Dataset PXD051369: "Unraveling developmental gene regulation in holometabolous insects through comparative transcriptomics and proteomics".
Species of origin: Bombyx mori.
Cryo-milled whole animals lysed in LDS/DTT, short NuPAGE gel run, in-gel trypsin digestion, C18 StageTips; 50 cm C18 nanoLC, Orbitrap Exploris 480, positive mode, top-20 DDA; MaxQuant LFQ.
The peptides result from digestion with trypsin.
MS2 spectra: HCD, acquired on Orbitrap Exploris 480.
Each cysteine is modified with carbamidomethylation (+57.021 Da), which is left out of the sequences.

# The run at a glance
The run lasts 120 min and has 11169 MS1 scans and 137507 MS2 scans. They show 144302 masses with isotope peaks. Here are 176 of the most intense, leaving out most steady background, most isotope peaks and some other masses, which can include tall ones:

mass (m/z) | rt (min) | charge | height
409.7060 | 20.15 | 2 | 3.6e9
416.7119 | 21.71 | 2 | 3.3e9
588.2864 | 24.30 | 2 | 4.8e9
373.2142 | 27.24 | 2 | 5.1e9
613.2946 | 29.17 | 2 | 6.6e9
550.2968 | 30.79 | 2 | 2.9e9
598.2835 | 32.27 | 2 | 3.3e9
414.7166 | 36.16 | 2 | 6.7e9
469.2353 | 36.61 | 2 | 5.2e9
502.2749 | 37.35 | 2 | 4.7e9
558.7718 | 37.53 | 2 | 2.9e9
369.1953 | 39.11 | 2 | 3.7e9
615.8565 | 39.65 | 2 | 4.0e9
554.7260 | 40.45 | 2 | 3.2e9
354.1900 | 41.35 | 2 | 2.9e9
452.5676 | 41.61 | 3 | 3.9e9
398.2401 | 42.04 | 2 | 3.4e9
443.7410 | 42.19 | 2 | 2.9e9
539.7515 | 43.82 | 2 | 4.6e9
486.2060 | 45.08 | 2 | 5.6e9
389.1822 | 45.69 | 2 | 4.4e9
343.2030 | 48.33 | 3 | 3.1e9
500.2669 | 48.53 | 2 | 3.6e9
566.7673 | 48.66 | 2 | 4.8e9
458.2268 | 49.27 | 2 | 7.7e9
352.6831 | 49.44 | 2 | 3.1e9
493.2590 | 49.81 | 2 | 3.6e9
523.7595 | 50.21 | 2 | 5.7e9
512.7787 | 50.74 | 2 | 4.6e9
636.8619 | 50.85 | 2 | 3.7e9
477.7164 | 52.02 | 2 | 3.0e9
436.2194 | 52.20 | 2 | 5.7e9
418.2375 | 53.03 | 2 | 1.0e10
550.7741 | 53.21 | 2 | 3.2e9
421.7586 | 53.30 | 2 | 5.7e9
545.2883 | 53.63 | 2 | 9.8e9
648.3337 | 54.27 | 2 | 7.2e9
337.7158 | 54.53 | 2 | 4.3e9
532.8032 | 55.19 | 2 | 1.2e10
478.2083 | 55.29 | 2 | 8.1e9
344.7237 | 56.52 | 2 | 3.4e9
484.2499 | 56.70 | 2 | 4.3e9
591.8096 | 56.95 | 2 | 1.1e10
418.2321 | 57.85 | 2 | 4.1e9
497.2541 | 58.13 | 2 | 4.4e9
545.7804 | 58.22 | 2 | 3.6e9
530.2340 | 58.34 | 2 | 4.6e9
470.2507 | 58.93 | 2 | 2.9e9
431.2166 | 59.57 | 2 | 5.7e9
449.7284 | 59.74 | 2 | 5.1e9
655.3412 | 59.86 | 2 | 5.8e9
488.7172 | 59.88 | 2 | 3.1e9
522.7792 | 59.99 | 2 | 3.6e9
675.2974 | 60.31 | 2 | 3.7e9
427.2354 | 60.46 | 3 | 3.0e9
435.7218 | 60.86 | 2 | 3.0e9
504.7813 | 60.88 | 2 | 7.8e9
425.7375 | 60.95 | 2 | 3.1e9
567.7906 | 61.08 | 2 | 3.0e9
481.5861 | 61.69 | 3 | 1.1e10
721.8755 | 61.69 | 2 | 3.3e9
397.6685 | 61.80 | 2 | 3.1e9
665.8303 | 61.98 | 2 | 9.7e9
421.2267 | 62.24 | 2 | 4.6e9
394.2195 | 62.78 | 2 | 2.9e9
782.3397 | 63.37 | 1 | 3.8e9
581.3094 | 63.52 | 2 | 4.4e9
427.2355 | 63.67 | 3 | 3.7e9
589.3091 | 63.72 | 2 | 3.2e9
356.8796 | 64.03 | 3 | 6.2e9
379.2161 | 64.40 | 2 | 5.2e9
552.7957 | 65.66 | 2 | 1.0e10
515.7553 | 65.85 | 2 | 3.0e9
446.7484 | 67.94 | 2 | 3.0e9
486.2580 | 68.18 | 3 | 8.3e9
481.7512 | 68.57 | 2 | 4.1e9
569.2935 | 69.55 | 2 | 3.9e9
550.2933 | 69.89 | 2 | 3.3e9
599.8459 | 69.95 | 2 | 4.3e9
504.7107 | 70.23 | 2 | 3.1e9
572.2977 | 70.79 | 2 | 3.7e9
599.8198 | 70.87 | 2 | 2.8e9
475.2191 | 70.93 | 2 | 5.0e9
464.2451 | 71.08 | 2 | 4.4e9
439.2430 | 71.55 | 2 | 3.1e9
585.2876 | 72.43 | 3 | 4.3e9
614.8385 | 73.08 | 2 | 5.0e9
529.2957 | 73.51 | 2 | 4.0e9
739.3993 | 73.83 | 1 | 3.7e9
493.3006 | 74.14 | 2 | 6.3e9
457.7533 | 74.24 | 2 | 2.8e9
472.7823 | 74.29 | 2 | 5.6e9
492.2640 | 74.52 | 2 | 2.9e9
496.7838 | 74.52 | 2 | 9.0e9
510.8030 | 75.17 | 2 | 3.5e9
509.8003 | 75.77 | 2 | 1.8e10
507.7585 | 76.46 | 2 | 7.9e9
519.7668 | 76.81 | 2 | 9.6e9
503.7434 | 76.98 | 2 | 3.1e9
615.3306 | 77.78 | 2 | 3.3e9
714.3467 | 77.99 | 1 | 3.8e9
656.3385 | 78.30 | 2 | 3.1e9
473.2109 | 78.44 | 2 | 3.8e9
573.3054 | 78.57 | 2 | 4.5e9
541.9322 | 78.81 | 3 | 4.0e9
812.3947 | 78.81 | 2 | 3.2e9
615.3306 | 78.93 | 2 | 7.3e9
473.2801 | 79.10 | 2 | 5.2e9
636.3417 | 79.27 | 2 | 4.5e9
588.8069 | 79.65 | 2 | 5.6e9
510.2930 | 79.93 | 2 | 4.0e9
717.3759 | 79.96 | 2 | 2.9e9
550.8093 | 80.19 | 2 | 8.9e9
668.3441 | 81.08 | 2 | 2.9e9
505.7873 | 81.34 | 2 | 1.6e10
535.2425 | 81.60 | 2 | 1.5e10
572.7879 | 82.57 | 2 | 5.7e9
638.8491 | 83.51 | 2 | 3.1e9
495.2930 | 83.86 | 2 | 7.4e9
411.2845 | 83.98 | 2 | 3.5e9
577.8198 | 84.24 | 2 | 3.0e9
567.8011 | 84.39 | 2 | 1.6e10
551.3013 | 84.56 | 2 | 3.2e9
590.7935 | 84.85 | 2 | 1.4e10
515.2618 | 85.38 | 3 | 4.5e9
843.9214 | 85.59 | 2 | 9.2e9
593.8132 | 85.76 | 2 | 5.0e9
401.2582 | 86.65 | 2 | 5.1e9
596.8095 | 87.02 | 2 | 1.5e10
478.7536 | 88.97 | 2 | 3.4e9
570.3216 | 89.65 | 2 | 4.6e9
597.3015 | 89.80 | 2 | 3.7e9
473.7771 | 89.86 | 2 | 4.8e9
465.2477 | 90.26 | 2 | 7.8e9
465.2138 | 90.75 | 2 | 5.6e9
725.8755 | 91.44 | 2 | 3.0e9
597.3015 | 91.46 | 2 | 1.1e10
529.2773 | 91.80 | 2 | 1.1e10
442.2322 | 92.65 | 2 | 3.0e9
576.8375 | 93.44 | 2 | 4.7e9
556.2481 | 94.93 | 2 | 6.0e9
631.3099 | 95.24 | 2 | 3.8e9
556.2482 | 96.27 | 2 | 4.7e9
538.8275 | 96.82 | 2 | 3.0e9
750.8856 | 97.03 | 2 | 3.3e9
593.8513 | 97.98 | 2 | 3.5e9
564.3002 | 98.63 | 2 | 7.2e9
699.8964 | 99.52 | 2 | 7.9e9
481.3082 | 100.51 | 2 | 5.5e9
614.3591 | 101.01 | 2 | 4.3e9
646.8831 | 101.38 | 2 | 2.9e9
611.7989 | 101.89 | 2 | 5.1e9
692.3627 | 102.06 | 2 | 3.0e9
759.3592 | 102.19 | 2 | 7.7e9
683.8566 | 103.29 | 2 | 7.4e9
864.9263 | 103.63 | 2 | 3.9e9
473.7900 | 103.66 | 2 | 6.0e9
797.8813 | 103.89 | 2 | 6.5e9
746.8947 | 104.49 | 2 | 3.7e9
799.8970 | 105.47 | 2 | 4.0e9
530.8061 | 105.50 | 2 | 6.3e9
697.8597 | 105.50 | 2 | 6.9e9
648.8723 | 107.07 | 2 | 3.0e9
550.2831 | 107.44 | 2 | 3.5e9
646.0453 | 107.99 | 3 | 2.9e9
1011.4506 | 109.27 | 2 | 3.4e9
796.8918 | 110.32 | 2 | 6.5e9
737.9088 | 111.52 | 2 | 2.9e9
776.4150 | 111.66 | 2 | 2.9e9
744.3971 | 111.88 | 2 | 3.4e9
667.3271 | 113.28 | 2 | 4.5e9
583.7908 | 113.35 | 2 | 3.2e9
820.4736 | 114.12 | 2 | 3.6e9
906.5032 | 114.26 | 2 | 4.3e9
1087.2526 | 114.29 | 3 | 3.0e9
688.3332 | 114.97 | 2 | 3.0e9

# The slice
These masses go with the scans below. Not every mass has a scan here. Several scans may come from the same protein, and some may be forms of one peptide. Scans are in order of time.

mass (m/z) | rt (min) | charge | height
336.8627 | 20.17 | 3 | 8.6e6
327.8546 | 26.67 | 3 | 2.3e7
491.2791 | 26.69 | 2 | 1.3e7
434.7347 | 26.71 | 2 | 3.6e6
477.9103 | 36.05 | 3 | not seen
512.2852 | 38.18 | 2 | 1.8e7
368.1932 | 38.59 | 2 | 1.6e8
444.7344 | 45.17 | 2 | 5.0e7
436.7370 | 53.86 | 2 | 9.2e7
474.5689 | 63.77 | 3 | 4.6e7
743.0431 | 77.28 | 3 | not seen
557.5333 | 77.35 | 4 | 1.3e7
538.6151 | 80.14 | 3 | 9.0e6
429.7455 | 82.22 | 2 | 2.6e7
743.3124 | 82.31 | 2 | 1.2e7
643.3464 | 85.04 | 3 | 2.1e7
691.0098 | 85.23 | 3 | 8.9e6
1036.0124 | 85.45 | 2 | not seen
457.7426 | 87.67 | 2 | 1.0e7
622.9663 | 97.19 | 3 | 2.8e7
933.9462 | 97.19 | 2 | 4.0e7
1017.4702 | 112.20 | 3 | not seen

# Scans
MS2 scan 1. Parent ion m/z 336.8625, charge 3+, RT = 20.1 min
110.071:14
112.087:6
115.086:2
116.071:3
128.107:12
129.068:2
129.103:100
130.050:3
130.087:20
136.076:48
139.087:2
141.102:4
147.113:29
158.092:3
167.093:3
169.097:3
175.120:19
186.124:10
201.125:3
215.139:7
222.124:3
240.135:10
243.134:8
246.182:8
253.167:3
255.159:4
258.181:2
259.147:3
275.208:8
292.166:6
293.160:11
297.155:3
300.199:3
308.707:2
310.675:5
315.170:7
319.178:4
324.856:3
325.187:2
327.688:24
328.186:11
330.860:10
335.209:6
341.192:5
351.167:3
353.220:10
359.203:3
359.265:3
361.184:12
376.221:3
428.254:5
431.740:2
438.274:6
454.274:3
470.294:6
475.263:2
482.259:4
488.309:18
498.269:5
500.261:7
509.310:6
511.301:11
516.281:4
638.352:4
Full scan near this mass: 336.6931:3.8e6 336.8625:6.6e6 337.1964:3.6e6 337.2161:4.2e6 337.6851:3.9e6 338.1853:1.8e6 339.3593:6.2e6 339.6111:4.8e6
Peak annotations: 147.113 [y1 +K], 275.208 [y2 +K], 438.274 [y3 +Y], 509.310 [y4 +A], 255.159 [y4++], 638.352 [y5 +E], 376.221 [y6++ +L], 431.740 [b7++], 129.103 [y1-H2O], 130.087 [y1-NH3], 258.181 [y2-NH3], 310.675 [y5-H2O++], 240.135 [b2-H2O], 353.220 [b3-H2O], 482.259 [b4-H2O], 330.860 [prec-H2O+++], 136.076 [imm Y]
Best candidate: EKLEAYKK, 99%
From: Endoplasmin-like protein (101743498, H9U396)

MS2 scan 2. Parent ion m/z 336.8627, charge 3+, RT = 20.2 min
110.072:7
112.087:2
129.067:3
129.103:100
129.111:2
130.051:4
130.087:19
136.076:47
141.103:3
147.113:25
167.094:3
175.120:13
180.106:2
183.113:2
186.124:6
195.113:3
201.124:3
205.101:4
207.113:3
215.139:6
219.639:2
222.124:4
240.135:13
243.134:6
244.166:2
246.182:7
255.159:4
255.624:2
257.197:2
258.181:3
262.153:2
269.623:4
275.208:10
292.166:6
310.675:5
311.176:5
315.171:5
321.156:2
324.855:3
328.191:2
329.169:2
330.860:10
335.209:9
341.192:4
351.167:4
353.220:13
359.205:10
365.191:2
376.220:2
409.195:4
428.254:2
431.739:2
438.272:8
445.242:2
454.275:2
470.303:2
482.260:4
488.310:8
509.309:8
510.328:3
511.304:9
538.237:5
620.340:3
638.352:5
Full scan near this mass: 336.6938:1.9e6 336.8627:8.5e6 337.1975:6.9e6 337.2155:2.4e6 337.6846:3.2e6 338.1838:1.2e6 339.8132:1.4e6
Same precursor as scan 1 and at about the same time. Recurring here: scan 1's b7++, y1, y2, y3, y4, y4++, y5 and y6++.
Peak annotations: 147.113 [y1 +K], 275.208 [y2 +K], 438.272 [y3 +Y], 219.639 [y3++], 509.309 [y4 +A], 255.159 [y4++], 638.352 [y5 +E], 376.220 [y6++ +L], 431.739 [b7++], 129.103 [y1-H2O], 130.087 [y1-NH3], 257.197 [y2-H2O], 258.181 [y2-NH3], 620.340 [y5-H2O], 310.675 [y5-H2O++], 240.135 [b2-H2O], 353.220 [b3-H2O], 482.260 [b4-H2O], 330.860 [prec-H2O+++], 136.076 [imm Y]
Best candidate: EKLEAYKK, 99%
From: Endoplasmin-like protein (101743498, H9U396)

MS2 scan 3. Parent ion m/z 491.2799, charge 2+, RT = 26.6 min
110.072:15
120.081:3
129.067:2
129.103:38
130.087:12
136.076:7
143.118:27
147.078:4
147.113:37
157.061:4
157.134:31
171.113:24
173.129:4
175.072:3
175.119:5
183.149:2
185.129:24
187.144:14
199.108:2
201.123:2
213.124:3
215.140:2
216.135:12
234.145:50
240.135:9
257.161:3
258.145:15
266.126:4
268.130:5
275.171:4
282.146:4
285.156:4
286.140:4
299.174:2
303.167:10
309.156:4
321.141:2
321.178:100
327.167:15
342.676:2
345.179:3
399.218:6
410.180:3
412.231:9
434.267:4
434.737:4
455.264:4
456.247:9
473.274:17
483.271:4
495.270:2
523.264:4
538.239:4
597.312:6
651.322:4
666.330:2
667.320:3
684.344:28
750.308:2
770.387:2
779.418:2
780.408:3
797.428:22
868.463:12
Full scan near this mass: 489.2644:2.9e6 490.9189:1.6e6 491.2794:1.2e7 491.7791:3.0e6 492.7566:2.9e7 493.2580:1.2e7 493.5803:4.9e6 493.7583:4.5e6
Peak annotations: 147.113 [y1 +K], 275.171 [y2 +Q], 412.231 [y3 +H], 483.271 [y4 +A], 597.312 [y5 +N], 684.344 [y6 +S], 342.676 [y6++], 797.428 [y7 +L], 399.218 [y7++], 868.463 [y8 +A], 434.737 [y8++], 185.129 [b2 +LA], 129.103 [y1-H2O], 130.087 [y1-NH3], 257.161 [y2-H2O], 258.145 [y2-NH3], 666.330 [y6-H2O], 667.320 [y6-NH3], 779.418 [y7-H2O], 780.408 [y7-NH3], 157.134 [a2], 410.180 [SNAH internal], 110.072 [imm H]
Best candidate: LALSNAHQK, 99%
From: Endoplasmin-like protein (101743498, H9U396)

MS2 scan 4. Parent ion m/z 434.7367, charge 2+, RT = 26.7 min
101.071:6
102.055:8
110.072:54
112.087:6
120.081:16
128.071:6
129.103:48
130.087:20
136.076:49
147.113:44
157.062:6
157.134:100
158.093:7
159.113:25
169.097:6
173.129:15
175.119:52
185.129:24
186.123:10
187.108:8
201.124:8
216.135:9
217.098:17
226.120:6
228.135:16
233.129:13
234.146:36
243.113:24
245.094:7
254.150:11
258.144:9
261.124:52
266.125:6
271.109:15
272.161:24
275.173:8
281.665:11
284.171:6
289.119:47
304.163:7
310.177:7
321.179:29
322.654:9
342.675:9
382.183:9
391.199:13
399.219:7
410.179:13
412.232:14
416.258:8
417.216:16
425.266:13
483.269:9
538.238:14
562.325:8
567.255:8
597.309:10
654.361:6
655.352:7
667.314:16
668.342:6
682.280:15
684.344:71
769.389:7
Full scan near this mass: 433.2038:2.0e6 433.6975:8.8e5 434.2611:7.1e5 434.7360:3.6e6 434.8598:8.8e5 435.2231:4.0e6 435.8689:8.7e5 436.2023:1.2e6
Compared with scan 3, the neutral mass is about 113.09 Da lighter. The two peak together, so the shorter may have broken off the longer in the ion source. The peaks in common include that scan's y1, y2, y3, y4, y5, y6, y6++ and y7++.
Peak annotations: 147.113 [y1 +K], 275.173 [y2 +Q], 412.232 [y3 +H], 483.269 [y4 +A], 597.309 [y5 +N], 684.344 [y6 +S], 342.675 [y6++], 399.219 [y7++ +L], 185.129 [b2 +AL], 272.161 [b3 +S], 129.103 [y1-H2O], 130.087 [y1-NH3], 258.144 [y2-NH3], 667.314 [y6-NH3], 254.150 [b3-H2O], 157.134 [a2], 410.179 [SNAH internal], 101.071 [imm Q], 110.072 [imm H]
Best candidate: ALSNAHQK, 99%
From: Endoplasmin-like protein (101743498, H9U396)

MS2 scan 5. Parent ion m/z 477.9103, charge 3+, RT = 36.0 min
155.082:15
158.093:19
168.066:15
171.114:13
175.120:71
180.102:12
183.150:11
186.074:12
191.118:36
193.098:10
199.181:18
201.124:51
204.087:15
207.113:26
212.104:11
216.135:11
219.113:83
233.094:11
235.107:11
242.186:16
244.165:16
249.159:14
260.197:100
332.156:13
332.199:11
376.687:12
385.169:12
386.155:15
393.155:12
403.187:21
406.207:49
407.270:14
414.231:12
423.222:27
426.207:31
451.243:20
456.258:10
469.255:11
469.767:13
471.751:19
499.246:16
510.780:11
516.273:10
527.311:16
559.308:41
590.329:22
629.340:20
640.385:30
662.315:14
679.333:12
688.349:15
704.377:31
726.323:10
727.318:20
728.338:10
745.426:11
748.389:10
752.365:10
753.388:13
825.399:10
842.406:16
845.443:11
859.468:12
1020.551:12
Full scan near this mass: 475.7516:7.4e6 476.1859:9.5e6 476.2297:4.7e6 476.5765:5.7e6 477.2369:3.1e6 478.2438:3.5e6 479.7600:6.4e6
Peak annotations: 175.120 [y1 +R], 406.207 [y4 +GSS], 590.329 [y6 +IA], 753.388 [y7 +Y], 403.187 [b3 +QHH], 516.273 [b4 +I], 679.333 [b5 +Y], 842.406 [b6 +Y], 158.093 [y1-NH3], 332.156 [y3-NH3], 385.169 [b3-H2O], 386.155 [b3-NH3], 499.246 [b4-NH3], 662.315 [b5-NH3]
Best candidate: QHHIYYIAGSSR, 99%
From: Endoplasmin-like protein (101743498, H9U396)

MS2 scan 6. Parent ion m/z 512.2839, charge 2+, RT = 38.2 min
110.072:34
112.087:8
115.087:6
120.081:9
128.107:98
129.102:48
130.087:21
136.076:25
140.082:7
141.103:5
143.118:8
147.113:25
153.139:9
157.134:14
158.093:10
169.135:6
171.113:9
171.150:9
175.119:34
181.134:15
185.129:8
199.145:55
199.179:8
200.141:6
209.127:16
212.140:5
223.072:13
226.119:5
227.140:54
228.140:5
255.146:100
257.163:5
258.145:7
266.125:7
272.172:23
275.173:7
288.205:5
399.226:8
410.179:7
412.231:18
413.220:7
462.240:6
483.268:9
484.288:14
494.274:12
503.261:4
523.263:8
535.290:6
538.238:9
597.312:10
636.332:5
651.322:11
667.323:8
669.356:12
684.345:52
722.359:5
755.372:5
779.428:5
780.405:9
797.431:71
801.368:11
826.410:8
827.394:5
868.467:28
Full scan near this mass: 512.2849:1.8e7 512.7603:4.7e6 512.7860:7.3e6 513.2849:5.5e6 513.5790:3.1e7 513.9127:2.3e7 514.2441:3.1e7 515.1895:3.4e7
Compared with scan 3, this peptide measures about 42.01 Da heavier. Shared peaks include scan 3's y1, y2, y3, y4, y5, y6, y7 and y8. Moved by the same mass: scan 3's b2 to 227.140.
Peak annotations: 147.113 [y1 +K], 275.173 [y2 +Q], 412.231 [y3 +H], 483.268 [y4 +A], 597.312 [y5 +N], 684.345 [y6 +S], 797.431 [y7 +L], 868.467 [y8 +A], 227.140 [b2 +[Acetyl]-LA], 129.102 [y1-H2O], 130.087 [y1-NH3], 257.163 [y2-H2O], 258.145 [y2-NH3], 667.323 [y6-NH3], 780.405 [y7-NH3], 209.127 [b2-H2O], 128.107 [a1], 199.145 [a2], 157.134 [AL-CO internal], 185.129 [AL internal], 266.125 [HQ internal], 410.179 [SNAH internal], 110.072 [imm H]
Best candidate: [Acetyl]-LALSNAHQK, 85%
From: Endoplasmin-like protein (101743498, H9U396)

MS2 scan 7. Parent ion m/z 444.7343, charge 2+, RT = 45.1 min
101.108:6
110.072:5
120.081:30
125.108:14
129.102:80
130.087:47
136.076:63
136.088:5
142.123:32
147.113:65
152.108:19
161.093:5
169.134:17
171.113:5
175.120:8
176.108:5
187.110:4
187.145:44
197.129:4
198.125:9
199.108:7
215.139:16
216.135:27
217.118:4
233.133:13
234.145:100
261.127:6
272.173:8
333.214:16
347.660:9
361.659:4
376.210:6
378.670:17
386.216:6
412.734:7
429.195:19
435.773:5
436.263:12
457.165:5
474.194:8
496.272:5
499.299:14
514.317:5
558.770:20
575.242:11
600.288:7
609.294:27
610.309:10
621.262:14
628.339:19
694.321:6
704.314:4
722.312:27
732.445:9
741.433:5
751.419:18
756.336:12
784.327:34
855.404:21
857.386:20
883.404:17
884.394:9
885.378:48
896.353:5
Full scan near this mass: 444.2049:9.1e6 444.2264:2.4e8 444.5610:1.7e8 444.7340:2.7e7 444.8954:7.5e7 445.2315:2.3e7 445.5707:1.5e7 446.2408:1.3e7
Peak annotations: 175.120 [y1 +R], 272.173 [y2 +P], 386.216 [y3 +N], 499.299 [y4 +I], 628.339 [y5 +E], 741.433 [y6 +L], 261.127 [b2 +M[Oxidation]L], 197.129 [b2-CH4SO], 233.133 [a2], 412.734 [prec-CH4SO++]
Best candidate: M[Oxidation]LEINPR, 90%
From: Endoplasmin-like protein (101743498, H9U396)

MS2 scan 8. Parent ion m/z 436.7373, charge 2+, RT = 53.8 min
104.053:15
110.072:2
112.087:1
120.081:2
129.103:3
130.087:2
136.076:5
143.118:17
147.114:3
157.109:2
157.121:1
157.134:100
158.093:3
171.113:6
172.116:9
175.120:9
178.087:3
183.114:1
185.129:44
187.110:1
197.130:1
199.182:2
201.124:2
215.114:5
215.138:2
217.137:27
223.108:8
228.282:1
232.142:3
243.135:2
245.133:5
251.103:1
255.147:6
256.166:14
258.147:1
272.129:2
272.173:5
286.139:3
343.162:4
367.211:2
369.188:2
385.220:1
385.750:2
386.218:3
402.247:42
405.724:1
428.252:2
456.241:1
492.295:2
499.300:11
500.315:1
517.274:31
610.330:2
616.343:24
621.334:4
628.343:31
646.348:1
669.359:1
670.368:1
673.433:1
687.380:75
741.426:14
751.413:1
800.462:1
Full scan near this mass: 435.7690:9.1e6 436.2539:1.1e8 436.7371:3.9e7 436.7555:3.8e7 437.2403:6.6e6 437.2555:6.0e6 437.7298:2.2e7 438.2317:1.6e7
Against scan 7, this peptide measures about 15.99 Da lighter. The peaks in common include that scan's y1, y2, y3, y4, y5 and y6. Moved by the same mass: scan 7's b2 to 245.133.
Peak annotations: 175.120 [y1 +R], 272.173 [y2 +P], 386.218 [y3 +N], 499.300 [y4 +I], 628.343 [y5 +E], 741.426 [y6 +L], 245.133 [b2 +ML], 157.109 [y1-H2O], 158.093 [y1-NH3], 255.147 [y2-NH3], 369.188 [y3-NH3], 610.330 [y5-H2O], 217.137 [a2], 104.053 [imm M], 112.087 [imm R-NH3]
Best candidate: MLEINPR, 99%
From: Endoplasmin-like protein (101743498, H9U396)

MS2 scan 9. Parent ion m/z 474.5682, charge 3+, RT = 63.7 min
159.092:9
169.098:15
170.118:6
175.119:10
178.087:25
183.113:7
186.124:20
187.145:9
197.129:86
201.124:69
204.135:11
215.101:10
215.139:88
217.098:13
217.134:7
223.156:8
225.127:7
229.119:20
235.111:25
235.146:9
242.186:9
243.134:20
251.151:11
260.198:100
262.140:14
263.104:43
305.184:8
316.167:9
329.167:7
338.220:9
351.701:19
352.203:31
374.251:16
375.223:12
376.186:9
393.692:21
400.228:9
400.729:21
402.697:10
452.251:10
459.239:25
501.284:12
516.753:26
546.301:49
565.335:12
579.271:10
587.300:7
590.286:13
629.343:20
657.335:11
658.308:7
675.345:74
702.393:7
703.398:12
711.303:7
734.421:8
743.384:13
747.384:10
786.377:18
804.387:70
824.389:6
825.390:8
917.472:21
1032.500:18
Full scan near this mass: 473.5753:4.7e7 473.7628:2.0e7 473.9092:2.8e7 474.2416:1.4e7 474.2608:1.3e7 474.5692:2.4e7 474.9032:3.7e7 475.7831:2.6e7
Peak annotations: 374.251 [y3 +RAK], 546.301 [y5 +GD], 675.345 [y6 +E], 804.387 [y7 +E], 402.697 [y7++], 917.472 [y8 +L], 459.239 [y8++], 1032.500 [y9 +D], 516.753 [y9++], 590.286 [y10++ +F], 243.134 [b2 +EI], 201.124 [y2-NH3], 657.335 [y6-H2O], 329.167 [y6-H2O++], 786.377 [y7-H2O], 393.692 [y7-H2O++], 215.139 [a2], 229.119 [DL internal], 263.104 [FD internal], 376.186 [IFD internal]
Best candidate: EIFDLEEGDRAK, 99%
From: Endoplasmin-like protein (101743498, H9U396)

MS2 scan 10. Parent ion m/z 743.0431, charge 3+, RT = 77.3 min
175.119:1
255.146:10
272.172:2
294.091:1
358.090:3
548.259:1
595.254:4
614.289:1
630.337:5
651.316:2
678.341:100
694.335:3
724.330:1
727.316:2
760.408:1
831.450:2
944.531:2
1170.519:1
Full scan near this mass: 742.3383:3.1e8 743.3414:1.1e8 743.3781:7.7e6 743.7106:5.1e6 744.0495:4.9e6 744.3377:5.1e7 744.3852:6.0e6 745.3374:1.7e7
Peak annotations: 175.119 [y1 +R], 760.408 [y6], 831.450 [y7 +A], 944.531 [y8 +L], 614.289 [b5]
Best candidate: RVQDDPDSADALLAAHTLYR, 90%
From: Endoplasmin-like protein (101743498, H9U396)

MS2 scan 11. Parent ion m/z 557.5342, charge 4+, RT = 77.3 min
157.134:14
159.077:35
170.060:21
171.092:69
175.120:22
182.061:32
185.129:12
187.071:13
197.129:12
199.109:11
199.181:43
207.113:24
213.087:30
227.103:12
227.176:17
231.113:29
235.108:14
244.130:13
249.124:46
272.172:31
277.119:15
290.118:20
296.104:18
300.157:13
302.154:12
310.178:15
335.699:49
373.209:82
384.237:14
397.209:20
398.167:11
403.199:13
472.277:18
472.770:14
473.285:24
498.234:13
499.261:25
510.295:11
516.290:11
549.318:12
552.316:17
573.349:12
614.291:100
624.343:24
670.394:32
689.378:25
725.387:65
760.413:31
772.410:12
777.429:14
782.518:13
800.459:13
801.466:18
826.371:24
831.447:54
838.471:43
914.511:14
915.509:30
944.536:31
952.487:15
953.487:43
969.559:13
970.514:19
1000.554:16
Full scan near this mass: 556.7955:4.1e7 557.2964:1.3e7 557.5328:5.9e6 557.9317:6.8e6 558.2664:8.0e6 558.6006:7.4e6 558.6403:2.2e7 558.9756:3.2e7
Same neutral mass as scan 10, at another charge and at about the same time. Shared peaks include scan 10's b5, y1, y6, y7 and y8.
Peak annotations: 175.120 [y1 +R], 552.316 [y4 +TLY], 689.378 [y5 +H], 760.413 [y6 +A], 831.447 [y7 +A], 944.536 [y8 +L], 472.770 [y8++], 384.237 [b3 +RVQ], 499.261 [b4 +D], 614.291 [b5 +D], 826.371 [b7 +PD], 300.157 [DAL internal]
Best candidate: RVQDDPDSADALLAAHTLYR, 99%
From: Endoplasmin-like protein (101743498, H9U396)

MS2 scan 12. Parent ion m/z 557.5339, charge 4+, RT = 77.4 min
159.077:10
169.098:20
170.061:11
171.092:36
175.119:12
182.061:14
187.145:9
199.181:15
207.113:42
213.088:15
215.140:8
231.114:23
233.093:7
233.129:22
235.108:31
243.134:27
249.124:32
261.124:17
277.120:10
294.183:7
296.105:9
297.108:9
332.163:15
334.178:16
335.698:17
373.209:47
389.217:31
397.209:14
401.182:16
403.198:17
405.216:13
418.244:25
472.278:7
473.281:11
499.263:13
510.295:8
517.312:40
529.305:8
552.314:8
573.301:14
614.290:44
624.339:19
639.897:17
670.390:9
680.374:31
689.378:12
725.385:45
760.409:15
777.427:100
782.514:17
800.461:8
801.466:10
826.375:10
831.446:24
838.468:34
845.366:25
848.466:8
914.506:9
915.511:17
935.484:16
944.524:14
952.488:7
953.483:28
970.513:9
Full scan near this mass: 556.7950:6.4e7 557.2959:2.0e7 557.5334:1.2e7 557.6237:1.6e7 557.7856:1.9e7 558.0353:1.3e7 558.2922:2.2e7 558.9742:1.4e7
The same neutral mass as scan 10, at another charge and at about the same time. Shared peaks include scan 10's b5, y1, y6, y7 and y8.
Peak annotations: 175.119 [y1 +R], 552.314 [y4 +TLY], 689.378 [y5 +H], 760.409 [y6 +A], 831.446 [y7 +A], 944.524 [y8 +L], 529.305 [y9++ +L], 499.263 [b4], 614.290 [b5 +D], 826.375 [b7 +PD]
Best candidate: RVQDDPDSADALLAAHTLYR, 90%
From: Endoplasmin-like protein (101743498, H9U396)

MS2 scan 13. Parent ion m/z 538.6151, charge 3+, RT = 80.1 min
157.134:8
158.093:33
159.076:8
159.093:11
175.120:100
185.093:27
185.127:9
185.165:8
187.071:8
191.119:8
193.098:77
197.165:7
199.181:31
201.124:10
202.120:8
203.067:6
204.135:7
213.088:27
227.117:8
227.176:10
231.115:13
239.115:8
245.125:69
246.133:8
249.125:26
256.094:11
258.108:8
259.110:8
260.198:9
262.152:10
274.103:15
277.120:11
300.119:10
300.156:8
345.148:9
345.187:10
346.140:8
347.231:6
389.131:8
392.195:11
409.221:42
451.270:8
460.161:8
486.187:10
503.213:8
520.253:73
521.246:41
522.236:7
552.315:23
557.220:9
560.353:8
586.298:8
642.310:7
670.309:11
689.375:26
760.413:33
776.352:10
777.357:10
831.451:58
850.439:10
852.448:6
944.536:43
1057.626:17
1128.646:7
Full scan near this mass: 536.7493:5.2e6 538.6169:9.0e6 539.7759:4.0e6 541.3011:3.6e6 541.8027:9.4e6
Against scan 12, the neutral mass is about 613.28 Da lighter. The peaks in common include that scan's y1, y4, y5, y6, y7 and y8. Shifted by that mass: scan 12's b7 to 213.088 (b2 here).
Peak annotations: 175.120 [y1 +R], 451.270 [y3 +LY], 552.315 [y4 +T], 689.375 [y5 +H], 345.187 [y5++], 760.413 [y6 +A], 831.451 [y7 +A], 944.536 [y8 +L], 1057.626 [y9 +L], 1128.646 [y10 +A], 213.088 [b2 +PD], 300.119 [b3 +S], 486.187 [b5 +AD], 557.220 [b6 +A], 670.309 [b7 +L], 158.093 [y1-NH3], 185.093 [a2], 642.310 [a7], 256.094 [DSA-H2O internal], 258.108 [ADA internal], 274.103 [DSA internal], 300.156 [DAL internal], 389.131 [DSAD internal]
Best candidate: PDSADALLAAHTLYR, 99%
From: Endoplasmin-like protein (101743498, H9U396)

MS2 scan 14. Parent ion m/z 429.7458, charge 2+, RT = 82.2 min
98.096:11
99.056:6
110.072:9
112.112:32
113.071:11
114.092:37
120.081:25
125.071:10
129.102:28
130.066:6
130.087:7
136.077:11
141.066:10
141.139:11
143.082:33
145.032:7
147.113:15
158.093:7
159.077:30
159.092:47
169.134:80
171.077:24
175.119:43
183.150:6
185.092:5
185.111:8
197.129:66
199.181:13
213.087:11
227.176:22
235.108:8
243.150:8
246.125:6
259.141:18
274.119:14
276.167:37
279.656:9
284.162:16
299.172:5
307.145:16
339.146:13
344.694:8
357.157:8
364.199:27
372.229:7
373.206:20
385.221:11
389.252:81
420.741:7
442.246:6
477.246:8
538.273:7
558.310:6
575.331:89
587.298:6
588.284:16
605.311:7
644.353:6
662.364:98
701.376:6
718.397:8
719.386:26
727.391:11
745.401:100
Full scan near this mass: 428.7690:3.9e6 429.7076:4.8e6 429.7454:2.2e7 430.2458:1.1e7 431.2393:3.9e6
Peak annotations: 175.119 [y1 +R], 276.167 [y2 +T], 389.252 [y3 +I], 575.331 [y4 +W], 662.364 [y5 +S], 719.386 [y6 +G], 197.129 [b2 +[Delta:H(2)C(2)]-LG], 284.162 [b3 +S], 158.093 [y1-NH3], 259.141 [y2-NH3], 372.229 [y3-NH3], 558.310 [y4-NH3], 279.656 [y4-NH3++], 644.353 [y5-H2O], 701.376 [y6-H2O], 112.112 [a1], 169.134 [a2], 420.741 [prec-H2O++], 246.125 [SW-CO internal], 274.119 [SW internal], 159.092 [imm W]
Best candidate: [Delta:H(2)C(2)]-LGSWITR, 80%
From: Endoplasmin-like protein (101743498, H9U396), if the peptide is right

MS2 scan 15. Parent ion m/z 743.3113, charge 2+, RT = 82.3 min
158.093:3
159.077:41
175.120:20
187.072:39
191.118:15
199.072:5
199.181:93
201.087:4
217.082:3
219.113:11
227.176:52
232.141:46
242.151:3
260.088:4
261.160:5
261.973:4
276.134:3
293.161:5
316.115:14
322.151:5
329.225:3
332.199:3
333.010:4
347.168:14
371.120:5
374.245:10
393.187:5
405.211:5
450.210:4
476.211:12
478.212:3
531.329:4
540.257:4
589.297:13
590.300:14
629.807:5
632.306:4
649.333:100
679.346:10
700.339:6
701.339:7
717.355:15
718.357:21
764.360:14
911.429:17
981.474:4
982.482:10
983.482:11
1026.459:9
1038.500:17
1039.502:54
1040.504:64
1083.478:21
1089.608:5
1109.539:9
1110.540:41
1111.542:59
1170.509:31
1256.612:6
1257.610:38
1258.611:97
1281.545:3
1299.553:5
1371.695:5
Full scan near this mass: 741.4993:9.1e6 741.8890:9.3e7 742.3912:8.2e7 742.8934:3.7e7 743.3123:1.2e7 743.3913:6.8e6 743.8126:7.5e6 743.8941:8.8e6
Peak annotations: 175.120 [y1 +R], 405.211 [y3 +TE], 649.333 [y5 +PF], 764.360 [y6 +D], 911.429 [y7 +F], 1026.459 [y8 +D], 1083.478 [y9 +G], 1170.509 [y10 +S], 1299.553 [y11 +E], 187.072 [b2 +DA], 316.115 [b3 +E], 158.093 [y1-NH3], 632.306 [y5-NH3], 1281.545 [y11-H2O], 159.077 [a2], 260.088 [SGD internal]
Best candidate: DAESGDFDPFTER, 99%
From: Amino acid transporter transmembrane domain-containing protein (101746014, A0A8R2AJT0)

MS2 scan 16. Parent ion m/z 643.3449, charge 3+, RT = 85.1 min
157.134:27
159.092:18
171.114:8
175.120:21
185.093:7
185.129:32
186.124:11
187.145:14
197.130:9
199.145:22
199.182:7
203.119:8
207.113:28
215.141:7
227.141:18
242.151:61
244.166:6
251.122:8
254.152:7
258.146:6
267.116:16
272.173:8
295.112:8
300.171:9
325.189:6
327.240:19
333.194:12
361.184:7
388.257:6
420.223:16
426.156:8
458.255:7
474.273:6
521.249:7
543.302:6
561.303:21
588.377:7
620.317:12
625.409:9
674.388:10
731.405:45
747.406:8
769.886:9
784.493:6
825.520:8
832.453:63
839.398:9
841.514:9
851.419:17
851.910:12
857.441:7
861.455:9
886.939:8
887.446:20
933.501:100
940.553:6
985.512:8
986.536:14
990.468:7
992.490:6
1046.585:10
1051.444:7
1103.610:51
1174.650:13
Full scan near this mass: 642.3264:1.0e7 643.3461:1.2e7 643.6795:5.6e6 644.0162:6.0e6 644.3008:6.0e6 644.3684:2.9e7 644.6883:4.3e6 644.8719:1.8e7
Peak annotations: 187.145 [y3++ +LLK], 825.520 [y7], 940.553 [y8 +D], 458.255 [b4], 857.441 [b8], 420.223 [b8-H2O++]
Best candidate: KLDTPTSNMDTLTHLLK, 50%
From: Amino acid transporter transmembrane domain-containing protein (101746014, A0A8R2AJT0), if the peptide is right

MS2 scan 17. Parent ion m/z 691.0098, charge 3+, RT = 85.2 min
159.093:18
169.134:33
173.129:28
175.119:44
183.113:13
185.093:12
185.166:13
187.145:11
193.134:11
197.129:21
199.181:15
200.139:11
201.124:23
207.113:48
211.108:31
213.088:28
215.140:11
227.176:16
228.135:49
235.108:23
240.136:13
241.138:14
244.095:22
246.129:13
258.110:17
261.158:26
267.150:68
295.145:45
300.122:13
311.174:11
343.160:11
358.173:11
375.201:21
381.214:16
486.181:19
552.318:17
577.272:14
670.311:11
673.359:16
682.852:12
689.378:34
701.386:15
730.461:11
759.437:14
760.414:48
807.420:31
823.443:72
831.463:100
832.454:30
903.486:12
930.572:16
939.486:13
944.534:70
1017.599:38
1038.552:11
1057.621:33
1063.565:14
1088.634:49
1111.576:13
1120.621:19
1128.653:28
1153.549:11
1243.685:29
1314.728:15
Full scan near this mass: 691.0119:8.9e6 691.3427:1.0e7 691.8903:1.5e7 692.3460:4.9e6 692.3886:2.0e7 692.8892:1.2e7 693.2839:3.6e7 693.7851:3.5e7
Against scan 12, this peptide measures about 156.10 Da lighter. The peaks in common include scan 12's y1, y4, y5, y6, y7 and y8. Shifted by that mass: that scan's b4 to 343.160 (b3 here).
Peak annotations: 175.119 [y1 +R], 552.318 [y4 +TLY], 689.378 [y5 +H], 760.414 [y6 +A], 831.463 [y7 +A], 944.534 [y8 +L], 1057.621 [y9 +L], 1128.653 [y10 +A], 1243.685 [y11 +D], 1314.728 [y12 +A], 701.386 [y13++ +S], 807.420 [y15++ +PD], 228.135 [b2 +VQ], 343.160 [b3 +D], 211.108 [b2-NH3], 200.139 [a2], 258.110 [ADA internal], 300.122 [PDS internal]
Best candidate: VQDDPDSADALLAAHTLYR, 99%
From: Endoplasmin-like protein (101743498, H9U396)

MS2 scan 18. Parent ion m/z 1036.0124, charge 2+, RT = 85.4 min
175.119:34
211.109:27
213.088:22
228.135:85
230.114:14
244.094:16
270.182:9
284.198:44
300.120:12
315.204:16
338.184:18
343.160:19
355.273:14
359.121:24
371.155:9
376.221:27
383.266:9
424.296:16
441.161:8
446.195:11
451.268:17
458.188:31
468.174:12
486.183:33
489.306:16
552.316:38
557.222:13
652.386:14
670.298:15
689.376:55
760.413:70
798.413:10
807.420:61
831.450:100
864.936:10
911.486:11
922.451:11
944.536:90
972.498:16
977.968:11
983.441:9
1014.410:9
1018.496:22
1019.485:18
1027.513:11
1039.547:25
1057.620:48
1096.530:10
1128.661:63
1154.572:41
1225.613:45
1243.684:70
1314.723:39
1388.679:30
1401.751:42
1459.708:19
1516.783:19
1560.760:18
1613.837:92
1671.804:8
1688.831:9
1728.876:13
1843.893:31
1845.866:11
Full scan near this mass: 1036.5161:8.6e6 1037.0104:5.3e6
Same neutral mass as scan 17, in a different charge state and at about the same time. The peaks in common include scan 17's y6, y7, y8, y9, y10, y11, y12 and y15++.
Peak annotations: 175.119 [y1 +R], 338.184 [y2 +Y], 451.268 [y3 +L], 552.316 [y4 +T], 689.376 [y5 +H], 760.413 [y6 +A], 831.450 [y7 +A], 944.536 [y8 +L], 1057.620 [y9 +L], 1128.661 [y10 +A], 1243.684 [y11 +D], 1314.723 [y12 +A], 1401.751 [y13 +S], 1516.783 [y14 +D], 1613.837 [y15 +P], 807.420 [y15++], 1728.876 [y16 +D], 864.936 [y16++], 1843.893 [y17 +D], 922.451 [y17++], 228.135 [b2 +VQ], 343.160 [b3 +D], 458.188 [b4 +D], 1014.410 [b10], 798.413 [y15-H2O++], 977.968 [y18-NH3++], 211.109 [b2-NH3], 441.161 [b4-NH3], 213.088 [DP internal], 244.094 [QD internal], 300.120 [PDS internal], 359.121 [QDD internal], 371.155 [PDSA internal], 486.183 [PDSAD internal], 557.222 [PDSADA internal]
Best candidate: VQDDPDSADALLAAHTLYR, 99%
From: Endoplasmin-like protein (101743498, H9U396)

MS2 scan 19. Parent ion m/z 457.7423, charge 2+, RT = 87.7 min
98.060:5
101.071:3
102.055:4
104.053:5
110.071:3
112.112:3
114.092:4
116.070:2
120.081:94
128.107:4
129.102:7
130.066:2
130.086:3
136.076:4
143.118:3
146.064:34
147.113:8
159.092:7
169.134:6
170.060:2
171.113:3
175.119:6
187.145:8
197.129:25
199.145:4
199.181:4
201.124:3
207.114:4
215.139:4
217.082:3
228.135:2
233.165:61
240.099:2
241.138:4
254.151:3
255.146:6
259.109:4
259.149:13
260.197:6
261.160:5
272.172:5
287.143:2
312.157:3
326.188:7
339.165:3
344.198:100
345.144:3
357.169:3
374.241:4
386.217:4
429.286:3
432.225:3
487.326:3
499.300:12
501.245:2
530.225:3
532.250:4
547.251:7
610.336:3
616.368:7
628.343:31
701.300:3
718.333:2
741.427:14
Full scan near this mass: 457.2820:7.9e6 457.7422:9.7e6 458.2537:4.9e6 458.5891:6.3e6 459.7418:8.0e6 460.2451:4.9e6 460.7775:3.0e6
Against scan 8, this peptide measures about 42.01 Da heavier. Shared peaks include scan 8's y1, y2, y3, y4, y5 and y6. Moved by the same mass: scan 8's b2 to 287.143.
Peak annotations: 175.119 [y1 +R], 272.172 [y2 +P], 386.217 [y3 +N], 499.300 [y4 +I], 628.343 [y5 +E], 741.427 [y6 +L], 287.143 [b2 +[Acetyl]-ML], 255.146 [y2-NH3], 610.336 [y5-H2O], 146.064 [a1], 259.149 [a2], 102.055 [imm E], 104.053 [imm M]
Best candidate: [Acetyl]-MLEINPR, 90%
From: Endoplasmin-like protein (101743498, H9U396)

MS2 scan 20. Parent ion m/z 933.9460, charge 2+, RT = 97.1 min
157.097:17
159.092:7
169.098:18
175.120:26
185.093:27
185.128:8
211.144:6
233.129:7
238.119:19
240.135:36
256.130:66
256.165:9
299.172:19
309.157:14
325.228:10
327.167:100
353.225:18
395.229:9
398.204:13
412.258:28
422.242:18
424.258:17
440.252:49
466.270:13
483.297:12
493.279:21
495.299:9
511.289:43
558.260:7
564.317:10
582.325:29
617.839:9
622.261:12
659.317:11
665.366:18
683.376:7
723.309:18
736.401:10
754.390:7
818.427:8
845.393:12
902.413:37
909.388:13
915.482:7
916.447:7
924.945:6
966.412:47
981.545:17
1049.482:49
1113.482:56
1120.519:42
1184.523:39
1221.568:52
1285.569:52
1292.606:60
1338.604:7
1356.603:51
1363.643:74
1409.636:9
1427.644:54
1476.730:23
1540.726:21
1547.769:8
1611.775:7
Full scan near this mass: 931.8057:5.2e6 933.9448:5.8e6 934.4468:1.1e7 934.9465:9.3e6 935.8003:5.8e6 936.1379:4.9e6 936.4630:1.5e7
Peak annotations: 175.120 [y1 +R], 622.261 [y5], 723.309 [y6 +T], 909.388 [y7 +W], 966.412 [y8 +G], 1113.482 [y9 +F], 1184.523 [y10 +A], 1285.569 [y11 +T], 1356.603 [y12 +A], 1427.644 [y13 +A], 1540.726 [y14 +L], 1611.775 [y15 +A], 185.093 [b2 +SP], 256.130 [b3 +A], 327.167 [b4 +A], 440.252 [b5 +L], 511.289 [b6 +A], 582.325 [b7 +A], 683.376 [b8 +T], 659.317 [y6-CH4SO], 845.393 [y7-CH4SO], 902.413 [y8-CH4SO], 1049.482 [y9-CH4SO], 1120.519 [y10-CH4SO], 1221.568 [y11-CH4SO], 1292.606 [y12-CH4SO], 1338.604 [y12-H2O], 1363.643 [y13-CH4SO], 1409.636 [y13-H2O], 1476.730 [y14-CH4SO], 1547.769 [y15-CH4SO], 238.119 [b3-H2O], 309.157 [b4-H2O], 422.242 [b5-H2O], 493.279 [b6-H2O], 564.317 [b7-H2O], 665.366 [b8-H2O], 736.401 [b9-H2O], 157.097 [a2], 299.172 [a4], 412.258 [a5], 483.297 [a6], 924.945 [prec-H2O++], 169.098 [PA internal], 185.128 [AL internal], 240.135 [PAA internal], 256.165 [AAL internal], 424.258 [PAALA internal], 159.092 [imm W]
Best candidate: SPAALAATAFGWTGNM[Oxidation]ER, 99%
From: Endoplasmin-like protein (101743498, H9U396)

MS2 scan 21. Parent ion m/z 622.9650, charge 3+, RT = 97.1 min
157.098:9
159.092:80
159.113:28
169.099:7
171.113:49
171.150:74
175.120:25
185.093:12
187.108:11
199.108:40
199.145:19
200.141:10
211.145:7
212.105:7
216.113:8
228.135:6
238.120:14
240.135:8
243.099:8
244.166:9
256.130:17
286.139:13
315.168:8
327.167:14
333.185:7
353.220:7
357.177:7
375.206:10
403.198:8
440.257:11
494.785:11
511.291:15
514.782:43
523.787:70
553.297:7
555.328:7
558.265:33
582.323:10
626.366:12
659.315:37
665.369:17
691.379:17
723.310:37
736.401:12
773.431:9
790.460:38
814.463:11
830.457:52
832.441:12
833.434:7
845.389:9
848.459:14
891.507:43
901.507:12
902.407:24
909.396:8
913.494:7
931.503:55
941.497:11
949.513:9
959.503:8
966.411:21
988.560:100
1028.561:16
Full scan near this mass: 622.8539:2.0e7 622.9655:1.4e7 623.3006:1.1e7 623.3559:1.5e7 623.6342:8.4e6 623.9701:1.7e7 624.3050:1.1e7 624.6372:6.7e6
Same neutral mass as scan 20, at another charge and at about the same time. The peaks in common include scan 20's b4, b5, b6, b7, y1, y6, y7 and y8.
Peak annotations: 175.120 [y1 +R], 723.310 [y6], 909.396 [y7 +W], 966.411 [y8 +G], 185.093 [b2 +SP], 256.130 [b3 +A], 327.167 [b4 +A], 440.257 [b5 +L], 511.291 [b6 +A], 582.323 [b7 +A], 558.265 [y5-CH4SO], 659.315 [y6-CH4SO], 845.389 [y7-CH4SO], 238.120 [b3-H2O], 665.369 [b8-H2O], 736.401 [b9-H2O], 157.098 [a2], 228.135 [a3], 240.135 [PAA internal], 315.168 [AATA internal], 353.220 [PAAL internal], 159.092 [imm W]
Best candidate: SPAALAATAFGWTGNM[Oxidation]ER, 99%
From: Endoplasmin-like protein (101743498, H9U396)

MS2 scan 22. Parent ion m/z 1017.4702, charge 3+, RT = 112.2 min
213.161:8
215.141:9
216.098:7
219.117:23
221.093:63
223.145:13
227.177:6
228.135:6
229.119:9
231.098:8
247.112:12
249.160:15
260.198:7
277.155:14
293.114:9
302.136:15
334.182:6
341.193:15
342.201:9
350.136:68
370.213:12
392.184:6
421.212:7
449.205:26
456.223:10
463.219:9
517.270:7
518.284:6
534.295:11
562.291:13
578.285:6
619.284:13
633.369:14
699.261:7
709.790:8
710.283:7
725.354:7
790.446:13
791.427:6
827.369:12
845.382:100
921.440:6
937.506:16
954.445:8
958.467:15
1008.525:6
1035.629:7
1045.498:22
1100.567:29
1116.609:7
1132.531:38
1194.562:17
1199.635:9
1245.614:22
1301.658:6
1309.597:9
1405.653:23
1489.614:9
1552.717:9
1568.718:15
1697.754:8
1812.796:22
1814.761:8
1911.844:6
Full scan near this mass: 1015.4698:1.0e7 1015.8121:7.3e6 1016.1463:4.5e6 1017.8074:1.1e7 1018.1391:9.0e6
Peak annotations: 341.193 [y3 +GHK], 456.223 [y4 +D], 619.284 [y5 +Y], 845.382 [y7 +PE], 958.467 [y8 +L], 1045.498 [y9 +S], 1132.531 [y10 +S], 1245.614 [y11 +L], 1405.653 [y12 +C], 1568.718 [y13 +Y], 1697.754 [y14 +E], 1812.796 [y15 +D], 1911.844 [y16 +V], 221.093 [b2 +GY], 350.136 [b3 +E], 449.205 [b4 +V], 562.291 [b5 +L], 725.354 [b6 +Y], 827.369 [y7-H2O], 421.212 [a4], 534.295 [a5], 213.161 [VL internal], 215.141 [LT internal], 229.119 [EV internal], 231.098 [TE internal], 249.160 [LY-CO internal], 277.155 [LY internal], 293.114 [YE internal], 302.136 [TEA internal], 342.201 [EVL internal], 392.184 [YEV internal]
Best candidate: GYEVLYLTEAVDEYCLSSLPEYDGHK, 99%
From: Endoplasmin-like protein (101743498, H9U396)

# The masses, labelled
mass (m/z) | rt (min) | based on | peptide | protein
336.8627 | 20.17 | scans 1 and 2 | EKLEAYKK | Endoplasmin-like protein (H9U396)
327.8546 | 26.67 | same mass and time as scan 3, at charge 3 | LALSNAHQK | Endoplasmin-like protein (H9U396)
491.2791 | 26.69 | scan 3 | LALSNAHQK | Endoplasmin-like protein (H9U396)
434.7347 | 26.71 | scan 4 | ALSNAHQK | Endoplasmin-like protein (H9U396)
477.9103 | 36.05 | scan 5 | QHHIYYIAGSSR | Endoplasmin-like protein (H9U396)
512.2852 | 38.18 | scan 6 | [Acetyl]-LALSNAHQK | Endoplasmin-like protein (H9U396)
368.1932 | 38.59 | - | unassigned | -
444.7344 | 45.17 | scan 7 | M[Oxidation]LEINPR | Endoplasmin-like protein (H9U396)
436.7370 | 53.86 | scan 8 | MLEINPR | Endoplasmin-like protein (H9U396)
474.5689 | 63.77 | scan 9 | EIFDLEEGDRAK | Endoplasmin-like protein (H9U396)
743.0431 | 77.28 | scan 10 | RVQDDPDSADALLAAHTLYR | Endoplasmin-like protein (H9U396)
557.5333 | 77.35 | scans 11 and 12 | RVQDDPDSADALLAAHTLYR | Endoplasmin-like protein (H9U396)
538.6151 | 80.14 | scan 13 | PDSADALLAAHTLYR | Endoplasmin-like protein (H9U396)
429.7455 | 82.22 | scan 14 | [Delta:H(2)C(2)]-LGSWITR (uncertain) | Endoplasmin-like protein (H9U396), if the peptide is right
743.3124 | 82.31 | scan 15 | DAESGDFDPFTER | Amino acid transporter transmembrane domain-containing protein (A0A8R2AJT0)
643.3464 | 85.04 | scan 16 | KLDTPTSNMDTLTHLLK (only a guess) | Amino acid transporter transmembrane domain-containing protein (A0A8R2AJT0), if the peptide is right
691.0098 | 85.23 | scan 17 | VQDDPDSADALLAAHTLYR | Endoplasmin-like protein (H9U396)
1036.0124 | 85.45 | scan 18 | VQDDPDSADALLAAHTLYR | Endoplasmin-like protein (H9U396)
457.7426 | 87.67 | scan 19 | [Acetyl]-MLEINPR | Endoplasmin-like protein (H9U396)
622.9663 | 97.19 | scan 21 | SPAALAATAFGWTGNM[Oxidation]ER | Endoplasmin-like protein (H9U396)
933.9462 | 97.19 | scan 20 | SPAALAATAFGWTGNM[Oxidation]ER | Endoplasmin-like protein (H9U396)
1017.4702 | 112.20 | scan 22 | GYEVLYLTEAVDEYCLSSLPEYDGHK | Endoplasmin-like protein (H9U396)

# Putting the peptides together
- Scans 1, 2, 3, 4, 5, 6, 7, 8, 9, 10, 11, 12, 13, 17, 18, 19, 20, 21 and 22: 11 peptides of Endoplasmin-like protein (101743498, H9U396). These scans cover residues 538-549, 565-590, 597-616, 645-671, 686-692 and 702-721 of its 810 residues. Scan 14 may belong here too.